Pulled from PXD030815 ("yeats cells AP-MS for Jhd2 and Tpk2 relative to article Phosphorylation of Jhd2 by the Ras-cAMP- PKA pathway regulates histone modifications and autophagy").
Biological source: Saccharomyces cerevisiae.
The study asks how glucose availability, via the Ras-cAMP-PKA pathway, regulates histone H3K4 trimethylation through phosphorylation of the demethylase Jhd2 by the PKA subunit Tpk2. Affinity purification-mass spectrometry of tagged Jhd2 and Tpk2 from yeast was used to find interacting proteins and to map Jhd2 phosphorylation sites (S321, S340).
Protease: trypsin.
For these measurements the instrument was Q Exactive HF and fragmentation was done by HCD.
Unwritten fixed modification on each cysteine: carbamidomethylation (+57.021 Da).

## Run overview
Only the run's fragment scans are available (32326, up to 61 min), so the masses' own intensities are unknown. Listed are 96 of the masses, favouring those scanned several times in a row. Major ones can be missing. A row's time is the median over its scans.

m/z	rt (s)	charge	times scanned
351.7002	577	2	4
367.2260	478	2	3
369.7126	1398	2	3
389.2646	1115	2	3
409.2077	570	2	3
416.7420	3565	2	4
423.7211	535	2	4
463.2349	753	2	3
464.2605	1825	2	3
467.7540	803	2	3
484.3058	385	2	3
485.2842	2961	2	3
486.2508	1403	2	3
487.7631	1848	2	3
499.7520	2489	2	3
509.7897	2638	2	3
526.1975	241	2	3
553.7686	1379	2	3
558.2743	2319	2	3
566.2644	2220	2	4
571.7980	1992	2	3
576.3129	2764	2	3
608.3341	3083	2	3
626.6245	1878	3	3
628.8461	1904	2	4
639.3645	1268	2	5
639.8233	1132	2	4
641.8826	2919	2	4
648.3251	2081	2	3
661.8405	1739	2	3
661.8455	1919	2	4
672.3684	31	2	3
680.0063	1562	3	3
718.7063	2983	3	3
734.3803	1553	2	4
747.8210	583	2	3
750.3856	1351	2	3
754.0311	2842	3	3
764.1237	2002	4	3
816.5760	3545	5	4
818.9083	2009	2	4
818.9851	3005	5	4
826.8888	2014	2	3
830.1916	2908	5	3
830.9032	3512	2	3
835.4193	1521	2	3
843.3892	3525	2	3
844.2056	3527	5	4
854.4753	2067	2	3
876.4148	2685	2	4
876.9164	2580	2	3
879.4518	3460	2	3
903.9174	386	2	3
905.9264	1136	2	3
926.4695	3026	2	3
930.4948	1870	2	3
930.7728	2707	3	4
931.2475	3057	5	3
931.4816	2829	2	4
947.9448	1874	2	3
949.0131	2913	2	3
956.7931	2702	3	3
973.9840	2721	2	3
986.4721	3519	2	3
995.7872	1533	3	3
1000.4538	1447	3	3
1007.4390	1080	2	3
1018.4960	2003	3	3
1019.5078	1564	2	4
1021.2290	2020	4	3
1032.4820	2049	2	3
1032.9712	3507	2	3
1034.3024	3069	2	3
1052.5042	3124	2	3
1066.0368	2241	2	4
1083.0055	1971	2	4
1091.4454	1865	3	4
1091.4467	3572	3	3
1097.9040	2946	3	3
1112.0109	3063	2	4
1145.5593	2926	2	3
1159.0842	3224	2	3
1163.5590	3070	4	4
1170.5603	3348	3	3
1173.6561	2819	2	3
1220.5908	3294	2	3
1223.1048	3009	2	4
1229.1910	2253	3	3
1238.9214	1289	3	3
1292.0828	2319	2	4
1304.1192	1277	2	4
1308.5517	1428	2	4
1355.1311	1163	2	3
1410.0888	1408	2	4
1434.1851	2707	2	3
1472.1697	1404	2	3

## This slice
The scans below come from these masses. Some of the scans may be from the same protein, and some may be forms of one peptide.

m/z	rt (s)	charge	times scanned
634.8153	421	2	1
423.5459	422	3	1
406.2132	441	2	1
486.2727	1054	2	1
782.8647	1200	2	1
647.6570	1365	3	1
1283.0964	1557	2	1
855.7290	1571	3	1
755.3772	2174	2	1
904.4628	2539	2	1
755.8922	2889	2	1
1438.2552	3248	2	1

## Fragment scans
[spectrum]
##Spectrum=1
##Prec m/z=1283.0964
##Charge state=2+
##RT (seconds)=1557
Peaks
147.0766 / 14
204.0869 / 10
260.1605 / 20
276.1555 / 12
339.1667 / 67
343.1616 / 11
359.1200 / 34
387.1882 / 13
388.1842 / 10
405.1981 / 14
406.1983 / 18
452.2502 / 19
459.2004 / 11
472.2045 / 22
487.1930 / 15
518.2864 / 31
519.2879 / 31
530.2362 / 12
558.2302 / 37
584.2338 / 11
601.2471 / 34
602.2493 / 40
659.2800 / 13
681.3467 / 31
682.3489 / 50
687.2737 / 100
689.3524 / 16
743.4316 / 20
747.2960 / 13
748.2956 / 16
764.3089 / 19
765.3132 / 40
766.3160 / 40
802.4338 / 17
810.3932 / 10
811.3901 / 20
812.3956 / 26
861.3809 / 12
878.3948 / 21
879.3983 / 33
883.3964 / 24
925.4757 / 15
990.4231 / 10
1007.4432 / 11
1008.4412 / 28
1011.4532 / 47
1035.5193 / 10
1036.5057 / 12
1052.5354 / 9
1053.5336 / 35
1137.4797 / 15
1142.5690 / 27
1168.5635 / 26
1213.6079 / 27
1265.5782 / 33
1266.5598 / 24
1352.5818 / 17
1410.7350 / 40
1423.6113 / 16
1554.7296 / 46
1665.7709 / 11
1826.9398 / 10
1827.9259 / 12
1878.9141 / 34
Assignment: AYDHAEPVQPEDAPQDIANDELK (high, 90%)
Protein: 3-isopropylmalate dehydratase (LEU1, P07264)
Annotation:
| m/z | ion |
|---|---|
| 359.1200 | internal-NDE |
| 459.2004 | a4 |
| 472.2045 | internal-NDEL |
| 487.1930 | b4 |
| 530.2362 | a5 |
| 558.2302 | b5 |
| 659.2800 | a6 |
| 687.2737 | b6 |
| 689.3524 | y6 |
| 766.3160 | b7-18 |
| 802.4338 | y7 |
| 883.3964 | b8 |
| 1011.4532 | b9 |
| 1142.5690 | y10 |
| 1213.6079 | y11 |
| 1352.5818 | b12 |
| 1423.6113 | b13 |
| 1554.7296 | y14 |
| 1665.7709 | y15-17 |
| 1878.9141 | y17 |

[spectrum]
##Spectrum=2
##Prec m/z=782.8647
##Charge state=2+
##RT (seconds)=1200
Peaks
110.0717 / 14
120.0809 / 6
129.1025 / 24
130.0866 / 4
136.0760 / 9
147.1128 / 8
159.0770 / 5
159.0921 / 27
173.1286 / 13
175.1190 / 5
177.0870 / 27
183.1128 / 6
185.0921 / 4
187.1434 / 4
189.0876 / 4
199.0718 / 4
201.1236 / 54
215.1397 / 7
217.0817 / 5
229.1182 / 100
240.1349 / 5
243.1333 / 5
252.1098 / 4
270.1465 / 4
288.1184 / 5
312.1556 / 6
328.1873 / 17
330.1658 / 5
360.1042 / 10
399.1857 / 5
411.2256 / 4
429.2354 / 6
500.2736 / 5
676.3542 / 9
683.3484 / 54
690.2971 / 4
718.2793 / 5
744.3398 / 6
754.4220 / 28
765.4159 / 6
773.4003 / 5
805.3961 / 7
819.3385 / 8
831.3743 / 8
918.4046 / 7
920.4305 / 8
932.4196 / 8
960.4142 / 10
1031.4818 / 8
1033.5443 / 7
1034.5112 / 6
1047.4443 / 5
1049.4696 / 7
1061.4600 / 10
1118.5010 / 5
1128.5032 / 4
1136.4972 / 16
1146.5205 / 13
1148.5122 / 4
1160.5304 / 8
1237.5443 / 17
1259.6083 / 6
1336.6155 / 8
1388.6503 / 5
Assignment: VEVTSEDEKELESA (very high, 99%)
Protein: 3-isopropylmalate dehydratase (LEU1, P07264)
Annotation:
| m/z | ion |
|---|---|
| 159.0770 | y2-18 |
| 177.0870 | y2 |
| 189.0876 | internal-TS |
| 199.0718 | internal-SE-18 |
| 201.1236 | a2 |
| 215.1397 | internal-EL-28 |
| 217.0817 | internal-SE |
| 229.1182 | b2 |
| 243.1333 | internal-EL |
| 288.1184 | y3-18 |
| 312.1556 | internal-EVT-18 |
| 328.1873 | b3 |
| 330.1658 | internal-EVT |
| 411.2256 | b4-18 |
| 429.2354 | b4 |
| 500.2736 | internal-EKEL |
| 676.3542 | y6 |
| 805.3961 | y7 |
| 920.4305 | y8 |
| 1049.4696 | y9 |
| 1118.5010 | y10-18 |
| 1128.5032 | b10-18 |
| 1136.4972 | y10 |
| 1146.5205 | b10 |
| 1237.5443 | y11 |
| 1259.6083 | b11 |
| 1336.6155 | y12 |
| 1388.6503 | b12 |

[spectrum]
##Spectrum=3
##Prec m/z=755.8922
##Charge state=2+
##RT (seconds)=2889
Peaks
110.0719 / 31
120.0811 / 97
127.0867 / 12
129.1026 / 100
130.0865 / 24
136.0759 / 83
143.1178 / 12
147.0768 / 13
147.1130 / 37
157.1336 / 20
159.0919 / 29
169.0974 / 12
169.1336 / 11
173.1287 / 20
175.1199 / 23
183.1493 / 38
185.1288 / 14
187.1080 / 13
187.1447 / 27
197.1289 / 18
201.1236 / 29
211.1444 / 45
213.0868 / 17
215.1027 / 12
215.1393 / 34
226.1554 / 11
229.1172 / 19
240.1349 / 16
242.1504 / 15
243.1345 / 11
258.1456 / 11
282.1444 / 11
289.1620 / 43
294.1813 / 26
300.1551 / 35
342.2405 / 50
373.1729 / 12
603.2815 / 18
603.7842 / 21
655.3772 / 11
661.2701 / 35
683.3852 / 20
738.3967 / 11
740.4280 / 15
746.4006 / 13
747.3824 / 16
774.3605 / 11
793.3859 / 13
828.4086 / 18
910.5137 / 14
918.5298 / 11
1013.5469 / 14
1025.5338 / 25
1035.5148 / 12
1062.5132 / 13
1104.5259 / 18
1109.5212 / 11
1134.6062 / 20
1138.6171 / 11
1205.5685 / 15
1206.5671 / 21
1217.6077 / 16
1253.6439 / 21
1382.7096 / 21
Assignment: KEDIDQVFELFK (very high, 99%)
Protein: Glycylpeptide N-tetradecanoyltransferase (NMT1, P14743)
Annotation:
| m/z | ion |
|---|---|
| 120.0811 | imm(F) |
| 129.1026 | y1-18 |
| 130.0865 | y1-17 |
| 147.1130 | y1 |
| 240.1349 | b2-18 |
| 258.1456 | b2 |
| 294.1813 | y2 |
| 373.1729 | b3 |
| 683.3852 | y5 |
| 747.3824 | prec-17^2 |
| 828.4086 | b7 |
| 910.5137 | y7 |
| 1025.5338 | y8 |
| 1104.5259 | b9 |
| 1138.6171 | y9 |
| 1217.6077 | b10 |
| 1253.6439 | y10 |

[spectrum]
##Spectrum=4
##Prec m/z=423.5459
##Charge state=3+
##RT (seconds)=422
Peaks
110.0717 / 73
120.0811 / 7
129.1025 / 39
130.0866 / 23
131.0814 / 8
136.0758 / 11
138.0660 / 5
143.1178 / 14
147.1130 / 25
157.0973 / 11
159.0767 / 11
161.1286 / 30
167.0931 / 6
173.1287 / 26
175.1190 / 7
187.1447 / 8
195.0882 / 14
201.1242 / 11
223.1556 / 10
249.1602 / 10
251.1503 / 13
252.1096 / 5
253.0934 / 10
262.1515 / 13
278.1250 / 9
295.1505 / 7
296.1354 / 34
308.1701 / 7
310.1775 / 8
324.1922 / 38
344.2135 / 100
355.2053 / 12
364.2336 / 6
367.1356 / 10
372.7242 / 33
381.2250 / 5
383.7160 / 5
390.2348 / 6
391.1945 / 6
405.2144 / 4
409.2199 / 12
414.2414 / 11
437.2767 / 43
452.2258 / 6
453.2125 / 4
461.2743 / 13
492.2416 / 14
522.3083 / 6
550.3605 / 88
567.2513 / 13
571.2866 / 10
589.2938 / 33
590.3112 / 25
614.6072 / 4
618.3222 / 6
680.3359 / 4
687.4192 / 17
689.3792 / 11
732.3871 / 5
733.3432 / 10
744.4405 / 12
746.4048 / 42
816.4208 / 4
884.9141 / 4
Assignment: TVDHNIPTESR (very high, 99%)
Protein: 3-isopropylmalate dehydratase (LEU1, P07264)
Annotation:
| m/z | ion |
|---|---|
| 110.0717 | imm(H) |
| 173.1287 | a2 |
| 175.1190 | y1 |
| 201.1242 | b2 |
| 262.1515 | y2 |
| 295.1505 | y5^2 |
| 367.1356 | internal-DHN |
| 391.1945 | y3 |
| 453.2125 | b4 |
| 492.2416 | y4 |
| 567.2513 | b5 |
| 571.2866 | y5-18 |
| 589.2938 | y5 |
| 680.3359 | b6 |
| 816.4208 | y7 |

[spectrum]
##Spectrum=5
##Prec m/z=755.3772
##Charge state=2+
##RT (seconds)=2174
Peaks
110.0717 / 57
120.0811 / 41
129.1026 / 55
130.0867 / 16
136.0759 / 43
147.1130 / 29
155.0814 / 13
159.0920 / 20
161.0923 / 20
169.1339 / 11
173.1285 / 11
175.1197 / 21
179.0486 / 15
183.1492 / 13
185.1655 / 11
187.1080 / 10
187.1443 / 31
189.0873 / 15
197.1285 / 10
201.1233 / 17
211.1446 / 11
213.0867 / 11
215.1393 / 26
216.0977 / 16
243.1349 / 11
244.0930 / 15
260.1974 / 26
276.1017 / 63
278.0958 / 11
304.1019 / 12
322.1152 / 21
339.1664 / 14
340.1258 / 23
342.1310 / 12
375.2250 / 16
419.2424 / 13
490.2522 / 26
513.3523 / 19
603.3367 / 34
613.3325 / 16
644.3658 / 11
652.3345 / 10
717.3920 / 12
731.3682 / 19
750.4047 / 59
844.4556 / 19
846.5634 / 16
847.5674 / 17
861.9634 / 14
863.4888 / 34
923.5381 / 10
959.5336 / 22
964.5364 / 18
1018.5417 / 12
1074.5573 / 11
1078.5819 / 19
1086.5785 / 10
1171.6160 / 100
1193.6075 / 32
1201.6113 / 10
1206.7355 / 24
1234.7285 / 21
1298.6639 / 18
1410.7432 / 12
Assignment: TSQDNTLFLDDLK (very high, 99%)
Protein: Glycylpeptide N-tetradecanoyltransferase (NMT1, P14743)
Annotation:
| m/z | ion |
|---|---|
| 120.0811 | imm(F) |
| 129.1026 | y1-18 |
| 130.0867 | y1-17 |
| 147.1130 | y1 |
| 161.0923 | a2 |
| 189.0873 | b2 |
| 260.1974 | y2 |
| 375.2250 | y3 |
| 490.2522 | y4 |
| 603.3367 | y5 |
| 652.3345 | y11-18^2 |
| 750.4047 | y6 |
| 863.4888 | y7 |
| 964.5364 | y8 |
| 1078.5819 | y9 |
| 1193.6075 | y10 |

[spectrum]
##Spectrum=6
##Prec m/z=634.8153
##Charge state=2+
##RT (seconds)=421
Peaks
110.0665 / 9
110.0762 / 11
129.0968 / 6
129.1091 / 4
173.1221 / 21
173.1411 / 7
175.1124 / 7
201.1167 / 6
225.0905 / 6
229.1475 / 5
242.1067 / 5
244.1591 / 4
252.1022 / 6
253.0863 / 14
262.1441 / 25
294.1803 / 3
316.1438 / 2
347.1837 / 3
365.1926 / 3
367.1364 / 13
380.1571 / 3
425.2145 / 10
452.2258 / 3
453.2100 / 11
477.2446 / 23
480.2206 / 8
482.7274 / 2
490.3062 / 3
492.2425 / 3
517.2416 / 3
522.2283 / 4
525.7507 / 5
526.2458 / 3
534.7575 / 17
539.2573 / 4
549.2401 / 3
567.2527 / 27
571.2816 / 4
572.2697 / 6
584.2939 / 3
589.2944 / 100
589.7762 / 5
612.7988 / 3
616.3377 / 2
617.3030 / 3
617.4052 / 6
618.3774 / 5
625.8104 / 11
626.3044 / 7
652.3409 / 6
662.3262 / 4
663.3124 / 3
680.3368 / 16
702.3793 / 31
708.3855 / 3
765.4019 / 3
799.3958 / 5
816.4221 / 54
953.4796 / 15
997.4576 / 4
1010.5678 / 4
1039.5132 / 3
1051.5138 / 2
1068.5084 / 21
Same neutral mass as scan 4, at another charge and at about the same time. Recurring here: that scan's b4, b5, b6, y4, y5 and y7.
Assignment: TVDHNIPTESR (very high, 99%)
Protein: 3-isopropylmalate dehydratase (LEU1, P07264)
Annotation:
| m/z | ion |
|---|---|
| 365.1926 | internal-HNI |
| 367.1364 | internal-DHN |
| 425.2145 | a4 |
| 453.2100 | b4 |
| 477.2446 | y8^2 |
| 480.2206 | internal-DHNI |
| 492.2425 | y4 |
| 525.7507 | y9-18^2 |
| 526.2458 | y9-17^2 |
| 534.7575 | y9^2 |
| 539.2573 | a5 |
| 549.2401 | b5-18 |
| 567.2527 | b5 |
| 571.2816 | y5-18 |
| 572.2697 | y5-17 |
| 584.2939 | y10^2 |
| 589.2944 | y5 |
| 625.8104 | prec-18^2 |
| 626.3044 | prec-17^2 |
| 652.3409 | a6 |
| 662.3262 | b6-18 |
| 663.3124 | b6-17 |
| 680.3368 | b6 |
| 702.3793 | y6 |
| 799.3958 | y7-17 |
| 816.4221 | y7 |
| 953.4796 | y8 |
| 1068.5084 | y9 |

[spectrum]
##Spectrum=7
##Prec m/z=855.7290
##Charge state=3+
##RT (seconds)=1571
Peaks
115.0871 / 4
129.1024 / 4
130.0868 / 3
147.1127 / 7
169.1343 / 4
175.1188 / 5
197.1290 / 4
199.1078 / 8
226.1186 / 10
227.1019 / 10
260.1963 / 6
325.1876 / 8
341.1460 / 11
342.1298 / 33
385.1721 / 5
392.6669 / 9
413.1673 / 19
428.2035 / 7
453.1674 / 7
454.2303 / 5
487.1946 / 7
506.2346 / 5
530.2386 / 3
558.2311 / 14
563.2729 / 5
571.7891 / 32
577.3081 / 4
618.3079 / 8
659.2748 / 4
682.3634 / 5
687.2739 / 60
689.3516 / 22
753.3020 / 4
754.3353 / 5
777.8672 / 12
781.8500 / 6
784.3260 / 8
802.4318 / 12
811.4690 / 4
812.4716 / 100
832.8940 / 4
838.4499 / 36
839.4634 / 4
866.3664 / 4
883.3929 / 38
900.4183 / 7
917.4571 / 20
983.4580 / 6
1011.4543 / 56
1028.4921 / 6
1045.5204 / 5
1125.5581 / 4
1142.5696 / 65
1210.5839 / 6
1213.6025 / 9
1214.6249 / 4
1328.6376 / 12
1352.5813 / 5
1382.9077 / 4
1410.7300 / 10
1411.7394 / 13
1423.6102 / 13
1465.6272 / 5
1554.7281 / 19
The same neutral mass as scan 1, at another charge and at about the same time. The peaks in common include scan 1's b9, b12, b13, y6, y7, y10, y11 and y14.
Assignment: AYDHAEPVQPEDAPQDIANDELK (very high, 99%)
Protein: 3-isopropylmalate dehydratase (LEU1, P07264)
Annotation:
| m/z | ion |
|---|---|
| 129.1024 | y1-18 |
| 130.0868 | y1-17 |
| 147.1127 | y1 |
| 169.1343 | internal-PV-28 |
| 197.1290 | internal-PV |
| 199.1078 | internal-EP-28 |
| 226.1186 | internal-QP |
| 227.1019 | internal-EP |
| 260.1963 | y2 |
| 325.1876 | internal-PVQ |
| 341.1460 | internal-PQD |
| 342.1298 | internal-PED |
| 392.6669 | b7^2 |
| 413.1673 | internal-PEDA |
| 454.2303 | internal-EPVQ |
| 487.1946 | b4 |
| 506.2346 | b9^2 |
| 530.2386 | a5 |
| 558.2311 | b5 |
| 563.2729 | y10-17^2 |
| 571.7891 | y10^2 |
| 618.3079 | y5 |
| 659.2748 | a6 |
| 687.2739 | b6 |
| 689.3516 | y6 |
| 777.8672 | y14^2 |
| 784.3260 | b7 |
| 802.4318 | y7 |
| 832.8940 | y15-18^2 |
| 883.3929 | b8 |
| 917.4571 | y8 |
| 983.4580 | a9 |
| 1011.4543 | b9 |
| 1028.4921 | y9-17 |
| 1045.5204 | y9 |
| 1142.5696 | y10 |
| 1213.6025 | y11 |
| 1328.6376 | y12 |
| 1352.5813 | b12 |
| 1423.6102 | b13 |
| 1554.7281 | y14 |

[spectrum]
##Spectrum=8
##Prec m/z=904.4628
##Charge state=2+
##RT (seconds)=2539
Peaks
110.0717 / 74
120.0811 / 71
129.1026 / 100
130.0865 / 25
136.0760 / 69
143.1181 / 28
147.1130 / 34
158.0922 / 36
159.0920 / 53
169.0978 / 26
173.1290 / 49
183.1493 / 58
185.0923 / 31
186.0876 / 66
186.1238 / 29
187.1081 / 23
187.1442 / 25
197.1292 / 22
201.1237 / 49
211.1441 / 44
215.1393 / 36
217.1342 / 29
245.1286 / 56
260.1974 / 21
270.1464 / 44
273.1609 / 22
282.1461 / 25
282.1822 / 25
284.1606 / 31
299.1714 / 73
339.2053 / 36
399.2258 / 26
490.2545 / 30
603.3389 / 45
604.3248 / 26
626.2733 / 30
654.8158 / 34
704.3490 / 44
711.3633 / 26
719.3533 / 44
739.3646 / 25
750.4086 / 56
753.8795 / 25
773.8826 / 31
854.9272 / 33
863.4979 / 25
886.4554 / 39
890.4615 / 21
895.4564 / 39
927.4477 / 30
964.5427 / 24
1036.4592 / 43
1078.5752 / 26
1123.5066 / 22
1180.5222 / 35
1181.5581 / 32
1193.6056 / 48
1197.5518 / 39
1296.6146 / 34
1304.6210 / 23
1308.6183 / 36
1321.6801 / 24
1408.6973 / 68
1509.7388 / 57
Relative to scan 5, this peptide measures about 298.17 Da heavier. Shared peaks include scan 5's y2, y4, y5, y6, y7, y8, y9 and y10.
Assignment: NALTSQDNTLFLDDLK (high, 90%)
Protein: Glycylpeptide N-tetradecanoyltransferase (NMT1, P14743)
Annotation:
| m/z | ion |
|---|---|
| 120.0811 | imm(F) |
| 129.1026 | y1-18 |
| 130.0865 | y1-17 |
| 147.1130 | y1 |
| 158.0922 | a2 |
| 186.0876 | b2 |
| 260.1974 | y2 |
| 282.1461 | b3-17 |
| 299.1714 | b3 |
| 490.2545 | y4 |
| 603.3389 | y5 |
| 750.4086 | y6 |
| 863.4979 | y7 |
| 895.4564 | prec-18^2 |
| 964.5427 | y8 |
| 1078.5752 | y9 |
| 1193.6056 | y10 |
| 1304.6210 | y11-17 |
| 1321.6801 | y11 |
| 1408.6973 | y12 |
| 1509.7388 | y13 |

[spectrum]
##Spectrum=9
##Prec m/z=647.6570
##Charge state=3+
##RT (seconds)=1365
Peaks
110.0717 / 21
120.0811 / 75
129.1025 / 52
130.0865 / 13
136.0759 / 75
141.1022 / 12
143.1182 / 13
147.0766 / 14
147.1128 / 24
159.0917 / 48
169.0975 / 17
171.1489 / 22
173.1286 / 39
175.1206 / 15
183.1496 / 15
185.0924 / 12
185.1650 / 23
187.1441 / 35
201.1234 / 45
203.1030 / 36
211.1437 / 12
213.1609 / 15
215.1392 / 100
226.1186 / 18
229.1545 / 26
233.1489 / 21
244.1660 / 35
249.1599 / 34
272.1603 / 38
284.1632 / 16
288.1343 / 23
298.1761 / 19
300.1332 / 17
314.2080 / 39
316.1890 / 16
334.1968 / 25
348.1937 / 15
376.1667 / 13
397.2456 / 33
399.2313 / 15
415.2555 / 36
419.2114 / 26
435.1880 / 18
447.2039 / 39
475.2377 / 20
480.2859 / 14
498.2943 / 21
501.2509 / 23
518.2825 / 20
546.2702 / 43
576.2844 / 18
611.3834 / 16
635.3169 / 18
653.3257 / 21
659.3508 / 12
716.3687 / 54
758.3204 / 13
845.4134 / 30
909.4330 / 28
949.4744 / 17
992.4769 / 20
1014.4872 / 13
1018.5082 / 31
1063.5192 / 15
Assignment: VHEVTSPQAFEGLENAGR (high, 90%)
Protein: 3-isopropylmalate dehydratase (LEU1, P07264)
Annotation:
| m/z | ion |
|---|---|
| 110.0717 | imm(H) |
| 120.0811 | imm(F) |
| 175.1206 | y1 |
| 475.2377 | b9^2 |
| 546.2702 | y5 |
| 635.3169 | b6-18 |
| 653.3257 | b6 |
| 659.3508 | y6 |
| 716.3687 | y7 |
| 845.4134 | y8 |
| 949.4744 | b9 |
| 992.4769 | y9 |
| 1063.5192 | y10 |

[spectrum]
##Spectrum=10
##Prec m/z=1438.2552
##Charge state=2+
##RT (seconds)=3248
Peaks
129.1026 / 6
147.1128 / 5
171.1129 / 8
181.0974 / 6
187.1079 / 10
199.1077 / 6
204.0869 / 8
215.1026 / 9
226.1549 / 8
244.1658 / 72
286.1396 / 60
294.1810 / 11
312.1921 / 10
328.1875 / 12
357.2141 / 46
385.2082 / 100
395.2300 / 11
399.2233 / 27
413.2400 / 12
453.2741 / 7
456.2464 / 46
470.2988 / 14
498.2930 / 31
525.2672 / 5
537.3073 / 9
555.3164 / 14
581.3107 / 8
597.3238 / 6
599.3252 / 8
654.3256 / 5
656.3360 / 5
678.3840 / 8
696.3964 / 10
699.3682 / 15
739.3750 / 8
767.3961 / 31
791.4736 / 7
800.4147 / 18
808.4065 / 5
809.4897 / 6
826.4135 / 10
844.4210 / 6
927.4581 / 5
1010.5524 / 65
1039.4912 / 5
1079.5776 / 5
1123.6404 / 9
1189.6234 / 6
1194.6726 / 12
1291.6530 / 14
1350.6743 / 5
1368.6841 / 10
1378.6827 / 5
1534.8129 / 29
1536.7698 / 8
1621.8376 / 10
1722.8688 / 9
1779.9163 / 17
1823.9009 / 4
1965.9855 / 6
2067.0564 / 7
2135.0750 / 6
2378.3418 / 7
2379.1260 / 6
Assignment: AVDVIPTITWGTSPQDALPITGSVPDPK (very high, 99%)
Protein: 3-isopropylmalate dehydratase (LEU1, P07264)
Annotation:
| m/z | ion |
|---|---|
| 129.1026 | y1-18 |
| 147.1128 | y1 |
| 171.1129 | b2 |
| 181.0974 | internal-PT-18 |
| 187.1079 | internal-SV |
| 199.1077 | internal-PT |
| 215.1026 | internal-VD |
| 226.1549 | y2-18 |
| 244.1658 | y2 |
| 286.1396 | b3 |
| 294.1810 | internal-IPT-18 |
| 312.1921 | internal-IPT |
| 328.1875 | internal-DVI |
| 357.2141 | a4 |
| 385.2082 | b4 |
| 413.2400 | internal-PTIT |
| 456.2464 | y4 |
| 470.2988 | a5 |
| 498.2930 | b5 |
| 525.2672 | internal-PQDAL |
| 537.3073 | y5-18 |
| 555.3164 | y5 |
| 656.3360 | internal-PTITWG |
| 678.3840 | b7-18 |
| 696.3964 | b7 |
| 699.3682 | y7 |
| 791.4736 | b8-18 |
| 800.4147 | y8 |
| 1010.5524 | y10 |
| 1123.6404 | y11 |
| 1189.6234 | y23^2 |
| 1194.6726 | y12 |
| 1534.8129 | y15 |
| 1621.8376 | y16 |
| 1779.9163 | y18 |
| 1965.9855 | y19 |
| 2067.0564 | y20 |

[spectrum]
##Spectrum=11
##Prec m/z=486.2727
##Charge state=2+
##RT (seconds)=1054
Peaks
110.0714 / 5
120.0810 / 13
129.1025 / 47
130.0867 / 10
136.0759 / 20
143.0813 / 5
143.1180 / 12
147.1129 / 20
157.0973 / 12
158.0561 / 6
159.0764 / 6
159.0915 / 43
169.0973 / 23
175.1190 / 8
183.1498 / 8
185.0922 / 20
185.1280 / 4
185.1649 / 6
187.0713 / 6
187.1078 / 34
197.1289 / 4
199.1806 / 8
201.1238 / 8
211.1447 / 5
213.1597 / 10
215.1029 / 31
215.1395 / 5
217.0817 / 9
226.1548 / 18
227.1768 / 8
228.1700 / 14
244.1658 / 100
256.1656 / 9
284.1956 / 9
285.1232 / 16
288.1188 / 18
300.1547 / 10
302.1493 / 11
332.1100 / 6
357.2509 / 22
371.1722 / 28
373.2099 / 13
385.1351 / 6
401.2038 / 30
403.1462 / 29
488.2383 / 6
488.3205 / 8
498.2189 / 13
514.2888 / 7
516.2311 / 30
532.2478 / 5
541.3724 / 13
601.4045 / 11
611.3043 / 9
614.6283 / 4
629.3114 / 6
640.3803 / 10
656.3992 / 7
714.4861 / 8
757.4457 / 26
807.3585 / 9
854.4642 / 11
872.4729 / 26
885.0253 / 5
Assignment: VDTDAIIPK (very high, 99%)
Protein: 3-isopropylmalate dehydratase (LEU1, P07264)
Annotation:
| m/z | ion |
|---|---|
| 129.1025 | y1-18 |
| 130.0867 | y1-17 |
| 147.1129 | y1 |
| 187.1078 | a2 |
| 215.1029 | b2 |
| 226.1548 | y2-18 |
| 244.1658 | y2 |
| 288.1188 | internal-TDA |
| 300.1547 | internal-DAI |
| 332.1100 | internal-DTD |
| 357.2509 | y3 |
| 401.2038 | internal-TDAI |
| 403.1462 | internal-DTDA |
| 541.3724 | y5 |
| 656.3992 | y6 |
| 757.4457 | y7 |
| 854.4642 | y8-18 |
| 872.4729 | y8 |

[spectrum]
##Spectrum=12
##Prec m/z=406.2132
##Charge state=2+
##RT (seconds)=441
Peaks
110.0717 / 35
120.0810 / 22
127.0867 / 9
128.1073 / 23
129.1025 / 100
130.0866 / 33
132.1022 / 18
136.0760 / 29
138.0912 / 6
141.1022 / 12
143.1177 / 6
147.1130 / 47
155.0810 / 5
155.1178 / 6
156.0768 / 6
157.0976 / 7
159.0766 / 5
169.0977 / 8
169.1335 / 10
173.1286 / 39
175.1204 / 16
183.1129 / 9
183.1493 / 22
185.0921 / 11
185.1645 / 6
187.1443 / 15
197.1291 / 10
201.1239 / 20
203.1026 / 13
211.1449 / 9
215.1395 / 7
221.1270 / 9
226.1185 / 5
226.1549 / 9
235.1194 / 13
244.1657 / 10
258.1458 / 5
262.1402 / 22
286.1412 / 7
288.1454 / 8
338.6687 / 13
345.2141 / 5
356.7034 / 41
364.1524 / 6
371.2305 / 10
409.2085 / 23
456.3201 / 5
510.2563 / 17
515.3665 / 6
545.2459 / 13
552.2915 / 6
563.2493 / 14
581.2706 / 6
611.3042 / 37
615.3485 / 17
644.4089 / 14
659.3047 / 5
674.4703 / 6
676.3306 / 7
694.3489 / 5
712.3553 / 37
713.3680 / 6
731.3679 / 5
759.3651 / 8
Assignment: VTTTFDK (very high, 99%)
Protein: 3-isopropylmalate dehydratase (LEU1, P07264)
Annotation:
| m/z | ion |
|---|---|
| 120.0810 | imm(F) |
| 129.1025 | y1-18 |
| 130.0866 | y1-17 |
| 147.1130 | y1 |
| 173.1286 | a2 |
| 183.1129 | b2-18 |
| 201.1239 | b2 |
| 262.1402 | y2 |
| 364.1524 | internal-TFD |
| 409.2085 | y3 |
| 510.2563 | y4 |
| 611.3042 | y5 |
| 712.3553 | y6 |

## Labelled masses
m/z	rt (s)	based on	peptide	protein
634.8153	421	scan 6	TVDHNIPTESR	LEU1
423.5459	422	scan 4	TVDHNIPTESR	LEU1
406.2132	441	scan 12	VTTTFDK	LEU1
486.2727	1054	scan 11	VDTDAIIPK	LEU1
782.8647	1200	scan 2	VEVTSEDEKELESA	LEU1
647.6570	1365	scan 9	VHEVTSPQAFEGLENAGR	LEU1
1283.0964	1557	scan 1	AYDHAEPVQPEDAPQDIANDELK	LEU1
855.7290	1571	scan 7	AYDHAEPVQPEDAPQDIANDELK	LEU1
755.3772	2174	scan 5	TSQDNTLFLDDLK	NMT1
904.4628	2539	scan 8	NALTSQDNTLFLDDLK	NMT1
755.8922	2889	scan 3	KEDIDQVFELFK	NMT1
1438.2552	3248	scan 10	AVDVIPTITWGTSPQDALPITGSVPDPK	LEU1

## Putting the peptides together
- Scans 1, 2, 4, 6, 7, 9, 10, 11 and 12: 7 peptides of 3-isopropylmalate dehydratase (LEU1, P07264). These scans cover residues 39-56, 67-77, 294-321, 491-527, 563-571 and 768-774 of its 779 residues.
- Scans 3, 5 and 8: 3 peptides of Glycylpeptide N-tetradecanoyltransferase (NMT1, P14743). These scans cover residues 266-277 and 397-412 of its 455 residues.